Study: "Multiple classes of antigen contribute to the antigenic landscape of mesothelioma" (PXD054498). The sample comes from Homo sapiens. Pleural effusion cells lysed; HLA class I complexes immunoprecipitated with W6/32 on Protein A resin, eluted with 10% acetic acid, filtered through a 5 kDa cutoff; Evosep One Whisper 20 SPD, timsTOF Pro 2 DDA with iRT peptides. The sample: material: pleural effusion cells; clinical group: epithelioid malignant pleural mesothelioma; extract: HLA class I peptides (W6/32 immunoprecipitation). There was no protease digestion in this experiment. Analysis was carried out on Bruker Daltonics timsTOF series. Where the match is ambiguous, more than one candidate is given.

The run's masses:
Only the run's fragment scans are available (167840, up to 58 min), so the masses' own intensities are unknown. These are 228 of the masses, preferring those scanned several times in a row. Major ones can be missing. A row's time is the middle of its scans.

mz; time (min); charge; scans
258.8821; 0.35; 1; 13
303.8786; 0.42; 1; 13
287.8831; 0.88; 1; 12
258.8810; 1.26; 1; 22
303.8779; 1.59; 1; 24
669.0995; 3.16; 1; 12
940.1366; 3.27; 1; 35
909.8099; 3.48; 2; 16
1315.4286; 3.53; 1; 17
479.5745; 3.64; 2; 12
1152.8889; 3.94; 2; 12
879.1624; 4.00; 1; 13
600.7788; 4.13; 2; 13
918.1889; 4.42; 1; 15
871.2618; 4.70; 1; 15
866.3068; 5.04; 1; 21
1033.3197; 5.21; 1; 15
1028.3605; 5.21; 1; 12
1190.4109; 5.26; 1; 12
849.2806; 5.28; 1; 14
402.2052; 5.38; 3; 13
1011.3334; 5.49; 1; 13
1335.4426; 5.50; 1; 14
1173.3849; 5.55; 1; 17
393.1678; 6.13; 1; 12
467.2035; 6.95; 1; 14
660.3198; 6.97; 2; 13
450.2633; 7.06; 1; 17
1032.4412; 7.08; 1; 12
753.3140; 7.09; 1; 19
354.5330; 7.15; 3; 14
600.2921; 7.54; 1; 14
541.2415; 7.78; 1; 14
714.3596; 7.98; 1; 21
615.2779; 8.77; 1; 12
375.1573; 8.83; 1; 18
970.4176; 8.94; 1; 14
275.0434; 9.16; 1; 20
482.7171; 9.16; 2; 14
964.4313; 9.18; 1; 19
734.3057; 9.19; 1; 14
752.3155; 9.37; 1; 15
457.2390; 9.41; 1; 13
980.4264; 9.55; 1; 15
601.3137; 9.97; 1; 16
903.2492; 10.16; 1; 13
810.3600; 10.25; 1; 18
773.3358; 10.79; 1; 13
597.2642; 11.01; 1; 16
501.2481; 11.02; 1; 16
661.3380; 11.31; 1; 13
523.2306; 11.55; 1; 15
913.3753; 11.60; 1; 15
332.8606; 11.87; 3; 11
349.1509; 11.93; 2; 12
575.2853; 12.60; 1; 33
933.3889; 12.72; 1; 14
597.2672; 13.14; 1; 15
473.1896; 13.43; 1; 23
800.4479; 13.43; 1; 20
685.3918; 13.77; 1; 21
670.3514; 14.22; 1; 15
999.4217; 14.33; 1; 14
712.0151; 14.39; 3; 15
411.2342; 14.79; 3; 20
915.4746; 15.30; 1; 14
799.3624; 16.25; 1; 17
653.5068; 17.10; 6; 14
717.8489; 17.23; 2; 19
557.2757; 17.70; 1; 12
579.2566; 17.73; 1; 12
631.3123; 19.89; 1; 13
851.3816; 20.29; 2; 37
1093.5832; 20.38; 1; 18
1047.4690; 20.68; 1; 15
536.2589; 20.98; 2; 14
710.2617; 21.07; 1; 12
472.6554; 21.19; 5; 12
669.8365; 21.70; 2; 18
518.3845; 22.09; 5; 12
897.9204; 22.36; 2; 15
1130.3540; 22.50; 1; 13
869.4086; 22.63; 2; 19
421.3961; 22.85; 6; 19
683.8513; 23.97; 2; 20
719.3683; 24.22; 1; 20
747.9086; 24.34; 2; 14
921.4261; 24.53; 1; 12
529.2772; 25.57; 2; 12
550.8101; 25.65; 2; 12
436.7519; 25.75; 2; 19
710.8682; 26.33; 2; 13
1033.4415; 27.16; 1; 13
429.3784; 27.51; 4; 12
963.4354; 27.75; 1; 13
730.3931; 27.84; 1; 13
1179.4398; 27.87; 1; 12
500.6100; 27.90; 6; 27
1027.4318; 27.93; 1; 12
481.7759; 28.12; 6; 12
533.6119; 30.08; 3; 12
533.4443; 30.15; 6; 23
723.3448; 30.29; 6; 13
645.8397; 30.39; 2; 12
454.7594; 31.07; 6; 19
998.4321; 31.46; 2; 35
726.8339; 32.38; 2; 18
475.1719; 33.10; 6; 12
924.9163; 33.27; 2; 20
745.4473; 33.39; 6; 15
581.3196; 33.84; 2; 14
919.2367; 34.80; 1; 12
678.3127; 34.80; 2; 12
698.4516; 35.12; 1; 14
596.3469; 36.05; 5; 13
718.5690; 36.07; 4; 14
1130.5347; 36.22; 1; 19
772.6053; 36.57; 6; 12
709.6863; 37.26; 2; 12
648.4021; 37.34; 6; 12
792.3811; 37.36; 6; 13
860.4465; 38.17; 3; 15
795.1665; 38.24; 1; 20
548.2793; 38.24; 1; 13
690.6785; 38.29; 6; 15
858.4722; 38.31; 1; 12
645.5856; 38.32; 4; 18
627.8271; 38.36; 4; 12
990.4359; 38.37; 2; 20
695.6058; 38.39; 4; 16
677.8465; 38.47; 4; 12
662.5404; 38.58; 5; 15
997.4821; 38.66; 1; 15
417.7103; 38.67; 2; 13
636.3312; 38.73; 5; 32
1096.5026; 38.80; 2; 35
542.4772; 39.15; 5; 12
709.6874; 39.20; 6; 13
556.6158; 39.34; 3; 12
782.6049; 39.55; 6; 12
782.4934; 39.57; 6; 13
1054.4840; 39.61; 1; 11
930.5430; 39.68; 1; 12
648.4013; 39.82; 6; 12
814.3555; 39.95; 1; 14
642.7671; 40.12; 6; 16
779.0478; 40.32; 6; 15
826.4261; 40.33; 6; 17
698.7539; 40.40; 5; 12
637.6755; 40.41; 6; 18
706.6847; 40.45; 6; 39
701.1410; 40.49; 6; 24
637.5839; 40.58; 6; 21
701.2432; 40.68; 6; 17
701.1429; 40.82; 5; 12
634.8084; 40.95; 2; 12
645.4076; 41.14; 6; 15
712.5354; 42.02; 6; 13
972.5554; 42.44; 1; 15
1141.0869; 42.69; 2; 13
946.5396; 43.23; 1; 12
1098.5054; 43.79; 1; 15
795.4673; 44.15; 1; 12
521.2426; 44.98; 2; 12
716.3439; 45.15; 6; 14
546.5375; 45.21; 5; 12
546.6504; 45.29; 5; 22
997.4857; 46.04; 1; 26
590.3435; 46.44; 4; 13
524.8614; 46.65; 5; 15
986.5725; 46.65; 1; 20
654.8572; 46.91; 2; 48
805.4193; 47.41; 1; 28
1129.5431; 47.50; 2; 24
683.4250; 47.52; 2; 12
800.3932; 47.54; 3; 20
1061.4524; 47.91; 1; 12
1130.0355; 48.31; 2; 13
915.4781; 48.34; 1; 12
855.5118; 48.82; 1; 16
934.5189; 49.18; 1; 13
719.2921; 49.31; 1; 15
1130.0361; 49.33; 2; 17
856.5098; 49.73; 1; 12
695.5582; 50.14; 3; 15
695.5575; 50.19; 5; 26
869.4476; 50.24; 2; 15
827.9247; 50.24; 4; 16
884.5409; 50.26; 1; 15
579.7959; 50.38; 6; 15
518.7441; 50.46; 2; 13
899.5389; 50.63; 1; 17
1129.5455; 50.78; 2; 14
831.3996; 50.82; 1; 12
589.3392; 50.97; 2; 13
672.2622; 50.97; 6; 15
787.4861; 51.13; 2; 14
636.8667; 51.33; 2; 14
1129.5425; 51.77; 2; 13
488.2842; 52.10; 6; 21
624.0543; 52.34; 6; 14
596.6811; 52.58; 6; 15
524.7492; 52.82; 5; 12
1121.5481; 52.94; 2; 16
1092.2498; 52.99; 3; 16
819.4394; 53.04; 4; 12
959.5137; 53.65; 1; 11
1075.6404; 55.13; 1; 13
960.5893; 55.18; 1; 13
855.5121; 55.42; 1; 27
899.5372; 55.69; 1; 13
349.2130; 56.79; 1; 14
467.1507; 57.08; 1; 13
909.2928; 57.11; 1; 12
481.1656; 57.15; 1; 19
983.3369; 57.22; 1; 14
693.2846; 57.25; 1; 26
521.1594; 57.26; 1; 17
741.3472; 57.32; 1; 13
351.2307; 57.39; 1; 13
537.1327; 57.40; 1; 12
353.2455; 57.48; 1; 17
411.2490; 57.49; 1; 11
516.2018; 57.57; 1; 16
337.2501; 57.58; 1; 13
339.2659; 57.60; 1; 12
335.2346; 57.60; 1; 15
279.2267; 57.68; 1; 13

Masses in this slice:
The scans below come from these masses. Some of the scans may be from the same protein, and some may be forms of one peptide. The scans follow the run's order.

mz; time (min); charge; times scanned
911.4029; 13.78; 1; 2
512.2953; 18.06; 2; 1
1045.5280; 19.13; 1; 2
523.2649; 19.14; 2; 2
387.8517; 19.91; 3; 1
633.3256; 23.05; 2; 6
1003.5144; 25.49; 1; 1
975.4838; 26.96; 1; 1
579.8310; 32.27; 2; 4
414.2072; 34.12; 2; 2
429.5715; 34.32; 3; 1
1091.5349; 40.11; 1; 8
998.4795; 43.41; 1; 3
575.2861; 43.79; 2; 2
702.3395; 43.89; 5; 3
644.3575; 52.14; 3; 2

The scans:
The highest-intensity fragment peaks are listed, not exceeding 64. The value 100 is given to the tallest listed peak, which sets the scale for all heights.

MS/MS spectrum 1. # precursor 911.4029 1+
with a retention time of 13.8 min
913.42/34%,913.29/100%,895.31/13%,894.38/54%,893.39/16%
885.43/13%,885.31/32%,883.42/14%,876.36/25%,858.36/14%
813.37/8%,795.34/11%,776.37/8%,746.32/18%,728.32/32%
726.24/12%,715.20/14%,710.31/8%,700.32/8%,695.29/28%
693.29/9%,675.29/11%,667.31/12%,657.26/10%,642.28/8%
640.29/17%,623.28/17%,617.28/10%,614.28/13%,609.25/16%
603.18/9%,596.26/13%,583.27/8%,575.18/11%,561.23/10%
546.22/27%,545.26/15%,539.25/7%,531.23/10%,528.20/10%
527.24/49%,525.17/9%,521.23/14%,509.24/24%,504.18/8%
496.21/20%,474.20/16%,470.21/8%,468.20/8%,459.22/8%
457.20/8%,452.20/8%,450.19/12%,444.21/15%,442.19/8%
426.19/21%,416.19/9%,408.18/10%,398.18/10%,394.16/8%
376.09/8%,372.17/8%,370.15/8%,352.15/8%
Interpreted peaks:
- y(4), 468.20
- y(5), 539.25
- y(6), 640.29
- b(5), 444.21
- b(6), 545.26
- b(8), 746.32
- y(4)-H2O, 450.19
- y(5)-H2O, 521.23
- y(6)-NH3, 623.28
- b(5)-H2O, 426.19
- b(6)-H2O, 527.24
- b(7)-NH3, 642.28
- b(8)-H2O, 728.32
- prec-H2O, 893.39
- prec-NH3, 894.38
Assignment: EAATATNSF
ID confidence: very high
Source protein: Arf-GAP with Rho-GAP domain, ANK repeat and PH domain-containing protein 2 (ARAP2, Q8WZ64)

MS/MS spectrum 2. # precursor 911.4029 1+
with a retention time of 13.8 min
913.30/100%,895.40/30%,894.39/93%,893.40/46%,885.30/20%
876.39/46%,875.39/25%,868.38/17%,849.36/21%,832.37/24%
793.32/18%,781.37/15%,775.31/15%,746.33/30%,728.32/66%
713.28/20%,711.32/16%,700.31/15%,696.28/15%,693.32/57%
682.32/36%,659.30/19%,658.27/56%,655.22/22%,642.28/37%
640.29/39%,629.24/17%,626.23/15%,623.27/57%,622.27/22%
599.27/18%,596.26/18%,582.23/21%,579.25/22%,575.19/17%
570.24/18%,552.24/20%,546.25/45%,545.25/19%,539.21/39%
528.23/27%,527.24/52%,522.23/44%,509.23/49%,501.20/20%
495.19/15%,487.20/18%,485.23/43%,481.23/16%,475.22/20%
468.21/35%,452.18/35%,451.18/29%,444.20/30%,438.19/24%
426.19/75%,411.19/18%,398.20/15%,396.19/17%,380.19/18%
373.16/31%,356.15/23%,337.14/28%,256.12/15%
The same precursor as scan 1 and at about the same time. The peaks in common include that scan's b(5), b(8), y(4) and y(6).
Interpreted peaks:
- y(4), 468.21
- y(6), 640.29
- y(7), 711.32
- b(4), 373.16
- b(5), 444.20
- b(6), 545.25
- b(7), 659.30
- b(8), 746.33
- y(4)-NH3, 451.18
- y(6)-H2O, 622.27
- y(6)-NH3, 623.27
- y(7)-H2O, 693.32
- b(5)-H2O, 426.19
- b(6)-H2O, 527.24
- b(7)-NH3, 642.28
- b(8)-H2O, 728.32
- prec-H2O, 893.40
- prec-NH3, 894.39
- b(6)-H2O iso1, 528.23
- prec-NH3 iso1, 895.40
Assignment: EAATATNSF
ID confidence: very high
Source protein: Arf-GAP with Rho-GAP domain, ANK repeat and PH domain-containing protein 2 (ARAP2, Q8WZ64)

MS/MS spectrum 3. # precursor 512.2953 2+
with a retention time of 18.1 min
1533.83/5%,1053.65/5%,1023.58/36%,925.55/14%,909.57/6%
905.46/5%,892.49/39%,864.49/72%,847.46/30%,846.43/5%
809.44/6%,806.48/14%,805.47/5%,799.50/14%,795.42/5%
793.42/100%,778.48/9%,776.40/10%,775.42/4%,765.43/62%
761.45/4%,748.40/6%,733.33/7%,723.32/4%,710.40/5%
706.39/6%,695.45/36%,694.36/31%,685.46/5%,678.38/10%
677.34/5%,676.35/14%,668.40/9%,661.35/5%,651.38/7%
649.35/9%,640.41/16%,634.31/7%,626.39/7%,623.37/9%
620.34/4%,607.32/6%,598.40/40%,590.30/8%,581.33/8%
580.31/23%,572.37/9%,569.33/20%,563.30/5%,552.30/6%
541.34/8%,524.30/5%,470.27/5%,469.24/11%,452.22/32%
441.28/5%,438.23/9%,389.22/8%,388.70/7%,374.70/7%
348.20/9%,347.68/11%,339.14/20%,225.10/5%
Interpreted peaks:
- y(5), 572.37
- y(6), 685.46
- y(7), 799.50
- b(2), 225.10
- b(3), 339.14
- b(4), 452.22
- b(5), 580.31
- b(6), 694.36
- b(6)(2+), 347.68
- b(7), 793.42
- b(8), 892.49
- b(6)-H2O, 676.35
- b(6)-NH3, 677.34
- b(7)-H2O, 775.42
- b(7)-NH3, 776.40
- b(7)-NH3(2+), 388.70
- b(8)-NH3(2+), 438.23
- a(7), 765.43
- a(8), 864.49
- prec, 1023.58
- int KNVV, 441.28
- int NIKN, 470.27
Assignment: SHNIKNVVL
ID confidence: very high
Source protein: Ubiquitin carboxyl-terminal hydrolase 37 (USP37, Q86T82)

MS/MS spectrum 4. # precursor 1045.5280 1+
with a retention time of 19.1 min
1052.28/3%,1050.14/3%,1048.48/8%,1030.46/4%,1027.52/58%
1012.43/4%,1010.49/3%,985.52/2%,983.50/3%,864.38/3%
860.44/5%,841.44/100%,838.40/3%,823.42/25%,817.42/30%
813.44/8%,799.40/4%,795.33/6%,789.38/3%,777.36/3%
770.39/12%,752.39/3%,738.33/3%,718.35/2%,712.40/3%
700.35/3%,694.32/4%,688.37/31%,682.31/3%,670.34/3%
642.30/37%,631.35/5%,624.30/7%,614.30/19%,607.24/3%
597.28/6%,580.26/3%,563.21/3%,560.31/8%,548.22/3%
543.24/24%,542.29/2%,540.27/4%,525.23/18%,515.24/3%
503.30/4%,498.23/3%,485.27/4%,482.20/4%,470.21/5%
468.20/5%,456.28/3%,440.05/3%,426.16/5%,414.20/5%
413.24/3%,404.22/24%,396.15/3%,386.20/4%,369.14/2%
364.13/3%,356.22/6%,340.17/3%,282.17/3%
Interpreted peaks:
- y(3), 404.22
- y(4), 503.30
- y(5), 560.31
- y(6), 631.35
- y(7), 688.37
- y(8), 817.42
- b(6), 543.24
- b(7), 642.30
- b(8), 770.39
- b(9), 841.44
- y(8)-H2O, 799.40
- b(5)-H2O, 468.20
- b(6)-H2O, 525.23
- b(7)-H2O, 624.30
- b(8)-H2O, 752.39
- b(9)-H2O, 823.42
- a(6), 515.24
- a(7), 614.30
- a(9), 813.44
- prec-H2O, 1027.52
- int AGVK, 356.22
Assignment: EVEGAGVKAW
ID confidence: very high
Source protein: Arrestin domain-containing protein 1 (ARRDC1, Q8N5I2)

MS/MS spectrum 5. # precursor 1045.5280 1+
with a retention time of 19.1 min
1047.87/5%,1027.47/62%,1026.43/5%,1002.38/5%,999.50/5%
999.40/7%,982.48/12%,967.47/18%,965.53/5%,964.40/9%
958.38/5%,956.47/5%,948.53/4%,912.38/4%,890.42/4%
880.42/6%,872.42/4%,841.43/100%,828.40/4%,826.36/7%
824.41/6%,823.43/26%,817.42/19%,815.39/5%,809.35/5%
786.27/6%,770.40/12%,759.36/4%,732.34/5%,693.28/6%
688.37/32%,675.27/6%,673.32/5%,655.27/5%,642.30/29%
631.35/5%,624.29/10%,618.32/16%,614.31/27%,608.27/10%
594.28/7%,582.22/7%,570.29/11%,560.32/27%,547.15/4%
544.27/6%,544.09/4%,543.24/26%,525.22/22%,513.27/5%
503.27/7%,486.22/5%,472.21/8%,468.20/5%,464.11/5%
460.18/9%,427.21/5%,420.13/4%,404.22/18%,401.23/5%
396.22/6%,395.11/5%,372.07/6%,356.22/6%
Same precursor as scan 4 and at about the same time. Shared peaks include scan 4's b(7), b(8), b(9), y(3), y(5), y(6), y(7) and y(8).
Interpreted peaks:
- y(3), 404.22
- y(5), 560.32
- y(6), 631.35
- y(7), 688.37
- y(8), 817.42
- b(5), 486.22
- b(6), 543.24
- b(7), 642.30
- b(8), 770.40
- b(9), 841.43
- y(6)-NH3, 614.31
- b(5)-H2O, 468.20
- b(6)-H2O, 525.22
- b(7)-H2O, 624.29
- b(9)-H2O, 823.43
- b(9)-NH3, 824.41
Assignment: EVEGAGVKAW
ID confidence: very high
Source protein: Arrestin domain-containing protein 1 (ARRDC1, Q8N5I2)

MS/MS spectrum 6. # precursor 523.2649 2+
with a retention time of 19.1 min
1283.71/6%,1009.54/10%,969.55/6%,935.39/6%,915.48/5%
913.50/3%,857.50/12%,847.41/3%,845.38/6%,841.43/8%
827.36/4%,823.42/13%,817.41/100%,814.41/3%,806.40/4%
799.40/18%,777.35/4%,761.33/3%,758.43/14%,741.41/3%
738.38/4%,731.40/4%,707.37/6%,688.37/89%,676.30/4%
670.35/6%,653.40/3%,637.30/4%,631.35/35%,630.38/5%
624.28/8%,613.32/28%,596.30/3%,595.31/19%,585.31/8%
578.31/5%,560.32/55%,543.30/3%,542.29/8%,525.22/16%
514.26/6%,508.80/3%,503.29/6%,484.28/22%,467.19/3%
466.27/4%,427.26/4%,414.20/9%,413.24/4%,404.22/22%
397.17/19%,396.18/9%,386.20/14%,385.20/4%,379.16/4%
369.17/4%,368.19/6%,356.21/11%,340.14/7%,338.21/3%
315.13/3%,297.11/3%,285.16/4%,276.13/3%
The same neutral mass as scan 4, in a different charge state and at about the same time. The peaks in common include scan 4's b(9), y(3), y(5), y(6), y(7) and y(8).
Interpreted peaks:
- y(2), 276.13
- y(3), 404.22
- y(4), 503.29
- y(5), 560.32
- y(6), 631.35
- y(7), 688.37
- y(8), 817.41
- b(9), 841.43
- y(5)-NH3, 543.30
- y(8)-H2O, 799.40
- b(3)-H2O, 340.14
- b(4)-H2O, 397.17
- b(6)-H2O, 525.22
- b(7)-H2O, 624.28
- b(9)-H2O, 823.42
- prec-H2O(2+), 514.26
- int EGAG, 315.13
Assignment: EVEGAGVKAW
ID confidence: very high
Source protein: Arrestin domain-containing protein 1 (ARRDC1, Q8N5I2)

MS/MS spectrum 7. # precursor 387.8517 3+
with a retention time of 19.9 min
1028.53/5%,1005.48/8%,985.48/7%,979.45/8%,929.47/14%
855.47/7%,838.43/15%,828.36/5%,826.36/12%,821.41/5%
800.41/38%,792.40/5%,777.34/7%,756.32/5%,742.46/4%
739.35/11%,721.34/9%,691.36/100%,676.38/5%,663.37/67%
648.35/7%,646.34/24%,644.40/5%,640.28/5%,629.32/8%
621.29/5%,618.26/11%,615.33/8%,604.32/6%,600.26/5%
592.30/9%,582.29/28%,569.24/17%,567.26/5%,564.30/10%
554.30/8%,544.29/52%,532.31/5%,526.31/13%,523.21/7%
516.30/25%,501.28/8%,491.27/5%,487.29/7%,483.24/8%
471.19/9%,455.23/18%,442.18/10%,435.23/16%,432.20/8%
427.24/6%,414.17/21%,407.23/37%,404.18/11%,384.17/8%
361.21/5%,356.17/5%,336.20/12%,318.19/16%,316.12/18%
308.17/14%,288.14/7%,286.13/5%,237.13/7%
Interpreted peaks:
- y(3), 471.19
- y(4), 618.26
- y(6), 826.36
- b(2), 237.13
- b(3), 336.20
- b(4), 407.23
- b(5), 544.29
- b(6), 691.36
- y(2)-H2O, 316.12
- y(4)-H2O, 600.26
- b(3)-H2O, 318.19
- a(5), 516.30
- a(6), 663.37
- int VAH, 308.17
- int AHF, 356.17
- int FHE, 414.17
- int VAHF, 455.23
Assignment: HVVAHFHEW
ID confidence: very high
Source protein: Glycogen [starch] synthase, muscle (GYS1, P13807)

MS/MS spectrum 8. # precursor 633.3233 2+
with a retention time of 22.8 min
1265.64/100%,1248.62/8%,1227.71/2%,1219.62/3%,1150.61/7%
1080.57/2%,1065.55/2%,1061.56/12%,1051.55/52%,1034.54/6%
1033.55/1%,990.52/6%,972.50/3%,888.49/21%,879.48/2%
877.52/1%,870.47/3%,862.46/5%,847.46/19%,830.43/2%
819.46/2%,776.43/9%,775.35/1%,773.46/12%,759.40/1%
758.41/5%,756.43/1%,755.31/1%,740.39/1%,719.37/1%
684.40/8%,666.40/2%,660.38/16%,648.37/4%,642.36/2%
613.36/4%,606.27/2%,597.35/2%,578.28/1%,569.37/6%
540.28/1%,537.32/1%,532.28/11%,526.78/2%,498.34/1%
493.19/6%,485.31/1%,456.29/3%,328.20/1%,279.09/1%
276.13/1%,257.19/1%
Interpreted peaks:
- y(2), 276.13
- y(4), 532.28
- y(5), 660.38
- y(6), 773.46
- y(7), 888.49
- y(8), 1051.55
- y(9), 1150.61
- b(4), 493.19
- b(5), 606.27
- b(7), 862.46
- b(8), 990.52
- b(9), 1061.56
- y(6)-NH3, 756.43
- y(7)-H2O, 870.47
- b(8)-H2O, 972.50
- a(5), 578.28
- a(9), 1033.55
- prec, 1265.64
- int KK, 257.19
- int YD, 279.09
- int KQA, 328.20
- int KKQA, 456.29
- int DIKK, 485.31
- int IKKQ, 498.34
Assignment: DVYDIKKQAW
ID confidence: very high
Source protein: Ubiquitin carboxyl-terminal hydrolase 37 (USP37, Q86T82)

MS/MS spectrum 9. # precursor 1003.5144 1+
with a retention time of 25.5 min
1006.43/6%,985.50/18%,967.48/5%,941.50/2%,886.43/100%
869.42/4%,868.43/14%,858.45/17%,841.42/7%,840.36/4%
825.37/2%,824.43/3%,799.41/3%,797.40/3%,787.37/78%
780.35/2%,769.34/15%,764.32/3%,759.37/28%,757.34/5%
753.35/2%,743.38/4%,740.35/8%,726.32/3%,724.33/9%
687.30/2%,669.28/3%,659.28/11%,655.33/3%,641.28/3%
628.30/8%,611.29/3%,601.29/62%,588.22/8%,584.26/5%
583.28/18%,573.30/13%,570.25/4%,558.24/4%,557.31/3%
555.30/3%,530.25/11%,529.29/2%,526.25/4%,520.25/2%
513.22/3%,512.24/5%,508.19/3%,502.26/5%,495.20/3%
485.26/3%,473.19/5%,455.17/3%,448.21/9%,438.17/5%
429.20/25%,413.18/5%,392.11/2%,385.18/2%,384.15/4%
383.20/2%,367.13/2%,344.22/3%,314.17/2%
Interpreted peaks:
- b(3), 314.17
- b(4), 429.20
- b(5), 530.25
- b(6), 601.29
- b(7), 787.37
- b(8), 886.43
- y(5)-H2O, 557.31
- b(5)-H2O, 512.24
- b(5)-NH3, 513.22
- b(6)-H2O, 583.28
- b(6)-NH3, 584.26
- b(7)-H2O, 769.34
- b(8)-H2O, 868.43
- b(8)-NH3, 869.42
- a(5), 502.26
- a(6), 573.30
- a(7), 759.37
- a(8), 858.45
- prec-H2O, 985.50
Assignment: KANDTAWVV
ID confidence: very high
Source protein: Arrestin domain-containing protein 1 (ARRDC1, Q8N5I2)

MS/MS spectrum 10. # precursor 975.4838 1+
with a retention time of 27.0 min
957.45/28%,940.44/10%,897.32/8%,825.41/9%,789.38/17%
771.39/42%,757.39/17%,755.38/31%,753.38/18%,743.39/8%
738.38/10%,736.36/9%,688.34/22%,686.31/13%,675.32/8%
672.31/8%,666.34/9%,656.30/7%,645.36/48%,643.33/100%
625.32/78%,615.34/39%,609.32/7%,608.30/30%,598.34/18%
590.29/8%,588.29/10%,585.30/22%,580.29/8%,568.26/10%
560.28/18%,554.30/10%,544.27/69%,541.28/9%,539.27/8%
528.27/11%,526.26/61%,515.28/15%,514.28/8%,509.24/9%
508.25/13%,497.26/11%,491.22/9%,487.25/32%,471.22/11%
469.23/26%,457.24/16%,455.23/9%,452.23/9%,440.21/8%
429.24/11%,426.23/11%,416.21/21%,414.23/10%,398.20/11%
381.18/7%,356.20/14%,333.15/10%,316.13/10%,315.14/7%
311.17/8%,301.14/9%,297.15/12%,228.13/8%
Interpreted peaks:
- y(2), 333.15
- y(5), 560.28
- y(6), 688.34
- y(7), 789.38
- b(4), 416.21
- b(5), 487.25
- b(6), 544.27
- b(7), 643.33
- b(8), 771.39
- y(2)-H2O, 315.14
- y(4)-H2O, 471.22
- b(4)-H2O, 398.20
- b(5)-H2O, 469.23
- b(6)-H2O, 526.26
- b(7)-H2O, 625.32
- b(8)-H2O, 753.38
- a(7), 615.34
- a(8), 743.39
- prec-H2O, 957.45
- int VQ, 228.13
- int TQA, 301.14
Assignment: SVTQAGVQW
ID confidence: very high
Source protein: Putative protein SNX29P2 (SNX29P2, Q8IUI4) (or a close relative)

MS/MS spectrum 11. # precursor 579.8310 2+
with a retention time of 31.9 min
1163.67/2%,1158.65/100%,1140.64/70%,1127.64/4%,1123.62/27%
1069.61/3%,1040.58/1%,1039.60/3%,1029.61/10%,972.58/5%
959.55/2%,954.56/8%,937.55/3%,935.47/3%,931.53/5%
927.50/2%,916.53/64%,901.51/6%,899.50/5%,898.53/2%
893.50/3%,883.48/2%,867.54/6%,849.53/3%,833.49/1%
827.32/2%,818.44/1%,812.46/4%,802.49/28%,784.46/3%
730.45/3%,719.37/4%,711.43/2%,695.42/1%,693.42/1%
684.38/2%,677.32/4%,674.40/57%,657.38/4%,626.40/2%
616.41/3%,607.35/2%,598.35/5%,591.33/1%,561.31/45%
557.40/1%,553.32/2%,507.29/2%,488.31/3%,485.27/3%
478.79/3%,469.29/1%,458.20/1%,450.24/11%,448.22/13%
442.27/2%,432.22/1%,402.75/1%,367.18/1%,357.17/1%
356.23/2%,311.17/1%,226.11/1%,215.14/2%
Interpreted peaks:
- y(3), 448.22
- y(4), 561.31
- y(5), 674.40
- y(6), 802.49
- y(7), 916.53
- y(8), 1029.61
- b(3), 357.17
- b(4), 485.27
- b(5), 598.35
- b(6), 711.43
- b(6)(2+), 356.23
- b(7), 867.54
- b(8), 954.56
- y(7)-H2O, 898.53
- y(7)-NH3, 899.50
- b(6)-H2O, 693.42
- b(7)-H2O, 849.53
- b(8)-NH3, 937.55
- a(2), 215.14
- prec, 1158.65
Assignment: ELNKILRSW
ID confidence: very high
Source protein: Zinc finger MYM-type protein 2 (ZMYM2, Q9UBW7)

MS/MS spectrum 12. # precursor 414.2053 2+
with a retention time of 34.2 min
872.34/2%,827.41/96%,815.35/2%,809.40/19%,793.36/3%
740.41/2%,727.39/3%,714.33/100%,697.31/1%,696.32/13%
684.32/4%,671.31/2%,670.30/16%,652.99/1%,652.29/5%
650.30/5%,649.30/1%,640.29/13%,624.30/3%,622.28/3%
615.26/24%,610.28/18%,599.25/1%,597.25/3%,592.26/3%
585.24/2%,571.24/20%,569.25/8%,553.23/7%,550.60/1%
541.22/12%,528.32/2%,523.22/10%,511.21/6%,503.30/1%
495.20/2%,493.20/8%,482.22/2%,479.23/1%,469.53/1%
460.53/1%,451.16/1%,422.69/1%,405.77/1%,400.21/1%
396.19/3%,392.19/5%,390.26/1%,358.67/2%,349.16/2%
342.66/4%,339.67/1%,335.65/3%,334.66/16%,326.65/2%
Interpreted peaks: none made
Assignment: none found

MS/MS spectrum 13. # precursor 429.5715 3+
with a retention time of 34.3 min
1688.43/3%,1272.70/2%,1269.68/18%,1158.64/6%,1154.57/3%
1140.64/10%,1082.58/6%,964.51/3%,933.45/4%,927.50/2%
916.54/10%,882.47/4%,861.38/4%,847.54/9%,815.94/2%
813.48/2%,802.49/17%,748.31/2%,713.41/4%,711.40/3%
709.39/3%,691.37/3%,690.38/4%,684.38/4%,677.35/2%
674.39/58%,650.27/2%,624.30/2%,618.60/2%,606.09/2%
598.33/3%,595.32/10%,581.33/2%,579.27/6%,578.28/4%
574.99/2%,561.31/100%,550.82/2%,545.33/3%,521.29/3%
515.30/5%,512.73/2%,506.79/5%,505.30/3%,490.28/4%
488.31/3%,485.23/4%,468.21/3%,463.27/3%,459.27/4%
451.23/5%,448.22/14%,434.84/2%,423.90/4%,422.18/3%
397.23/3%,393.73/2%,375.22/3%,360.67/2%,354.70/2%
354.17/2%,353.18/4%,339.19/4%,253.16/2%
Relative to scan 11, this peptide measures about 128.05 Da heavier. The peaks in common include that scan's y(3), y(4), y(5), y(6) and y(7).
Interpreted peaks:
- y(3), 448.22
- y(4), 561.31
- y(5), 674.39
- y(6), 802.49
- y(7), 916.54
- y(8)(2+), 515.30
- y(9), 1158.64
- b(4), 485.23
- y(8)-NH3(2+), 506.79
- y(9)-H2O, 1140.64
- b(3)-H2O, 353.18
- b(3)-NH3, 354.17
- b(4)-NH3, 468.21
- b(5)-H2O, 595.32
- b(6)-NH3, 709.39
- b(6)-H2O(2+), 354.70
- prec-NH3(3+), 423.90
Assignment: QELNKILRSW
ID confidence: high
Source protein: Zinc finger MYM-type protein 2 (ZMYM2, Q9UBW7)

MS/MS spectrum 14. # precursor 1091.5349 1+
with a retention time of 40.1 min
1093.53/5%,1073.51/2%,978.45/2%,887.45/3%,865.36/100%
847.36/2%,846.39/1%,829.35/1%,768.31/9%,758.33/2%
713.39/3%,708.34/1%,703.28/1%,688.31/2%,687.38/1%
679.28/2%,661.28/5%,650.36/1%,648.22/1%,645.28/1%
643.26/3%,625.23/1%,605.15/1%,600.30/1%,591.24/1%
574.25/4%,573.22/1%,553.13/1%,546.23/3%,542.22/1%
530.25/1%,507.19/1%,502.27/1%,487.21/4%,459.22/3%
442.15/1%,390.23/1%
Interpreted peaks:
- y(4), 542.22
- y(6), 768.31
- y(7), 865.36
- y(8), 978.45
- b(6), 713.39
- b(8), 887.45
- y(7)-H2O, 847.36
- prec-H2O, 1073.51
- int PPEY, 487.21
- int PPEYS, 574.25
- int PPEYSS, 661.28
Assignment: ILPPEYSSW
ID confidence: very high
Source protein: Arrestin domain-containing protein 1 (ARRDC1, Q8N5I2)

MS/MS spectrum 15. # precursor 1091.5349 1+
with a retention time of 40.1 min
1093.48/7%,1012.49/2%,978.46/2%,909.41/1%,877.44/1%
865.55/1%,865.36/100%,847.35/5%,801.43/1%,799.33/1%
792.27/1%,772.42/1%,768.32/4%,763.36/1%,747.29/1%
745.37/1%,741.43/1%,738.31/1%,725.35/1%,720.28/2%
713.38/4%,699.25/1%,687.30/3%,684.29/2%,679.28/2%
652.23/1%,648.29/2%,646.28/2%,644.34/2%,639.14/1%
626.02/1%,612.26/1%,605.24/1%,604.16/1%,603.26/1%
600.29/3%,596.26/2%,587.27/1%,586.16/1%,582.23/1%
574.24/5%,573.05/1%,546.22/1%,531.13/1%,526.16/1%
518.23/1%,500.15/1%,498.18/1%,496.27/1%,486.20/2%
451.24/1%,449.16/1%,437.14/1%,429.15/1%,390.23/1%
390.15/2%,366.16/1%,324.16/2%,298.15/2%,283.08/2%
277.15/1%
Same precursor as scan 14 and at about the same time. The peaks in common include that scan's b(6), y(6), y(7) and y(8).
Interpreted peaks:
- y(6), 768.32
- y(7), 865.36
- y(8), 978.46
- b(6), 713.38
- y(7)-H2O, 847.35
- int PPE, 324.16
- int PPEYS, 574.24
Assignment: ILPPEYSSW
ID confidence: high
Source protein: Arrestin domain-containing protein 1 (ARRDC1, Q8N5I2)

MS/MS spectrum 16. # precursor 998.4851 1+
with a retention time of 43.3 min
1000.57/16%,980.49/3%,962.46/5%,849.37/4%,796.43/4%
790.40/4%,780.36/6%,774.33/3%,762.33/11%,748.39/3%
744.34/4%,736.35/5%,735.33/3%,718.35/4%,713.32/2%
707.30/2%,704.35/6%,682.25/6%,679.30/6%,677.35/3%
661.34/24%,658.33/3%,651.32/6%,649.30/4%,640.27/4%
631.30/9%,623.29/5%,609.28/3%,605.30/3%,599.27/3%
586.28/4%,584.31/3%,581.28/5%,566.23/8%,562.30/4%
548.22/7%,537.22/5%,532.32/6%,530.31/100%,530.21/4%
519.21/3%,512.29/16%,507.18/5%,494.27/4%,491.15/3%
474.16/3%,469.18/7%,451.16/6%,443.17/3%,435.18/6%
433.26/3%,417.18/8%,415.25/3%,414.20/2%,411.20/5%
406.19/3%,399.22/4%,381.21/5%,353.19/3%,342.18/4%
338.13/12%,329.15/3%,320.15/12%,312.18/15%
Interpreted peaks:
- y(4), 433.26
- y(5), 530.31
- y(6), 661.34
- y(7), 748.39
- b(3), 338.13
- b(4), 469.18
- b(5), 566.23
- b(6), 679.30
- b(7), 780.36
- y(4)-H2O, 415.25
- y(5)-H2O, 512.29
- b(4)-H2O, 451.16
- b(5)-H2O, 548.22
- b(7)-H2O, 762.33
- b(8)-H2O, 849.37
- a(6), 651.32
- prec-H2O, 980.49
- int PLT, 312.18
- int MPL, 342.18
- int PLTS, 399.22
Assignment: SYSMPLTSI
ID confidence: very high
Source protein: E3 ubiquitin-protein ligase RNF220 (RNF220, Q5VTB9)

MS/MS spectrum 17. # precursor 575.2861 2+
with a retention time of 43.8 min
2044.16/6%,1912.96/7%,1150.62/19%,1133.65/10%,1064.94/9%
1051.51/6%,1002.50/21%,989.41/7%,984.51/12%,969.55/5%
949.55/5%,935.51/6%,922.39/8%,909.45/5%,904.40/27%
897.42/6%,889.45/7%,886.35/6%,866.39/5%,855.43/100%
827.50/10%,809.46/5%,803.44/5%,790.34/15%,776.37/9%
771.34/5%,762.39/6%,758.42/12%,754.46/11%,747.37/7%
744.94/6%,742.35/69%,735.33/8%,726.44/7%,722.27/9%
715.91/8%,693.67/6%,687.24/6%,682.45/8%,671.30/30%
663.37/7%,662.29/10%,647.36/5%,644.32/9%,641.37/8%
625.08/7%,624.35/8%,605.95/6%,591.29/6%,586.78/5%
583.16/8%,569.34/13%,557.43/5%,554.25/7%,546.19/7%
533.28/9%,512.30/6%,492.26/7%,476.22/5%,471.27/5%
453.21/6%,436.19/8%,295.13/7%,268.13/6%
Interpreted peaks:
- y(2), 295.13
- y(5), 671.30
- y(6), 742.35
- y(8), 1002.50
- b(7), 855.43
- b(8), 984.51
Assignment: FFIAGRYEF
ID confidence: very high
Source protein: Glycogen [starch] synthase, muscle (GYS1, P13807)

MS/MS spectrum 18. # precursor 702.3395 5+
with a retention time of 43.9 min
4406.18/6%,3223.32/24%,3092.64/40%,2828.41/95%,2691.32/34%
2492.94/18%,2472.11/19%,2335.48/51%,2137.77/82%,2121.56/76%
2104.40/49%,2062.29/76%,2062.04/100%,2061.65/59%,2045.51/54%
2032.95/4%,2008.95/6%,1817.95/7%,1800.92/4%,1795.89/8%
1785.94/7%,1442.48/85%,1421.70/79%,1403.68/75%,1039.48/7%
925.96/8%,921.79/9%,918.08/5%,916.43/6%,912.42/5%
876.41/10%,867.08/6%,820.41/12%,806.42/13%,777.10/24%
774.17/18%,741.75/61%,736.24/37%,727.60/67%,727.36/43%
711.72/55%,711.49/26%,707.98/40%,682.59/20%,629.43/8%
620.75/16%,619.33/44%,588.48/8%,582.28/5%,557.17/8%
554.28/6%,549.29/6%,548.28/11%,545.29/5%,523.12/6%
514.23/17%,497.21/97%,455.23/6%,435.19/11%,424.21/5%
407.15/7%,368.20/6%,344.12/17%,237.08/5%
Interpreted peaks: none made
Assignment: not identified

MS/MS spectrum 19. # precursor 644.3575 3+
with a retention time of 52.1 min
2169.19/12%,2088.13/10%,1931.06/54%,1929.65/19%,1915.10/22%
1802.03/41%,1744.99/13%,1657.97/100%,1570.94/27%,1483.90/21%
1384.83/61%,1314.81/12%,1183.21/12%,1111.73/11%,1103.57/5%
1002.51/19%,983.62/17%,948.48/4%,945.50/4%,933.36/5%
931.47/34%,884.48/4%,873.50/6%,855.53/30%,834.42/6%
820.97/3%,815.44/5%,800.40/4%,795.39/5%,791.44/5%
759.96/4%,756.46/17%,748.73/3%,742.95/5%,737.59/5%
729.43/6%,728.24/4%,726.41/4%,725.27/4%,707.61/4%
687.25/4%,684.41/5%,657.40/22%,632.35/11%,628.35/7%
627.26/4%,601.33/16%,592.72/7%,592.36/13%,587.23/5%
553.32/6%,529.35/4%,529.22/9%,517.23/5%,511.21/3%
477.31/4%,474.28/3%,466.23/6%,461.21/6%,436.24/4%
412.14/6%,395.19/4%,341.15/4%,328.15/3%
Interpreted peaks:
- y(4), 529.35
- y(5), 657.40
- y(6), 756.46
- y(7), 855.53
- y(8), 983.62
- y(9), 1111.73
- y(12), 1384.83
- y(13), 1483.90
- y(14), 1570.94
- y(15), 1657.97
- y(15)(3+), 553.32
- y(16), 1744.99
- y(17), 1802.03
- y(12)-NH3(2+), 684.41
- y(15)-NH3(2+), 820.97
- b(6)-H2O, 529.22
- prec, 1931.06
Assignment: [Acetyl]-SGSSSVAAMKKVVQQLRL
ID confidence: very high
Source protein: Guanine nucleotide-binding protein G(I)/G(S)/G(O) subunit gamma-5 (GNG5, P63218)

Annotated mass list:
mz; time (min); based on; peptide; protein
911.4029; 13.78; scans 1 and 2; EAATATNSF; ARAP2
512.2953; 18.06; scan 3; SHNIKNVVL; USP37
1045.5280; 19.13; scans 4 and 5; EVEGAGVKAW; ARRDC1
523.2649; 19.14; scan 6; EVEGAGVKAW; ARRDC1
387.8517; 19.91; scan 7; HVVAHFHEW; GYS1
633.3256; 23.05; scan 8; DVYDIKKQAW; USP37
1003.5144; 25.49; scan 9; KANDTAWVV; ARRDC1
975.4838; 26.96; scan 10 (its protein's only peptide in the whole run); SVTQAGVQW; SNX29P2 (or a close relative) (rests on one peptide)
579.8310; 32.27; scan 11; ELNKILRSW; ZMYM2
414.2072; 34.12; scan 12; unlabelled; -
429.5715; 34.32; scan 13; QELNKILRSW; ZMYM2
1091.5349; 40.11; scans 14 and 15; ILPPEYSSW; ARRDC1
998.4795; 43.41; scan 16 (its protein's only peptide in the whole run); SYSMPLTSI; RNF220 (rests on one peptide)
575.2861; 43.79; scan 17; FFIAGRYEF; GYS1
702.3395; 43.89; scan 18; unlabelled; -
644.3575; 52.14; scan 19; [Acetyl]-SGSSSVAAMKKVVQQLRL; GNG5

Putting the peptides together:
- Scans 3 and 8: 2 peptides of Ubiquitin carboxyl-terminal hydrolase 37 (USP37, Q86T82). These scans cover residues 54-62 and 910-919 of its 979 residues.
- Scans 4, 5, 6, 9, 14 and 15: 3 peptides of Arrestin domain-containing protein 1 (ARRDC1, Q8N5I2). These scans cover residues 54-62, 224-233 and 400-408 of its 433 residues.
- Scans 7 and 17: 2 peptides of Glycogen [starch] synthase, muscle (GYS1, P13807). These scans cover residues 174-182 and 326-334 of its 737 residues.
- Scans 11 and 13: 2 peptides of Zinc finger MYM-type protein 2 (ZMYM2, Q9UBW7). These scans cover residues 1173-1182 of its 1377 residues.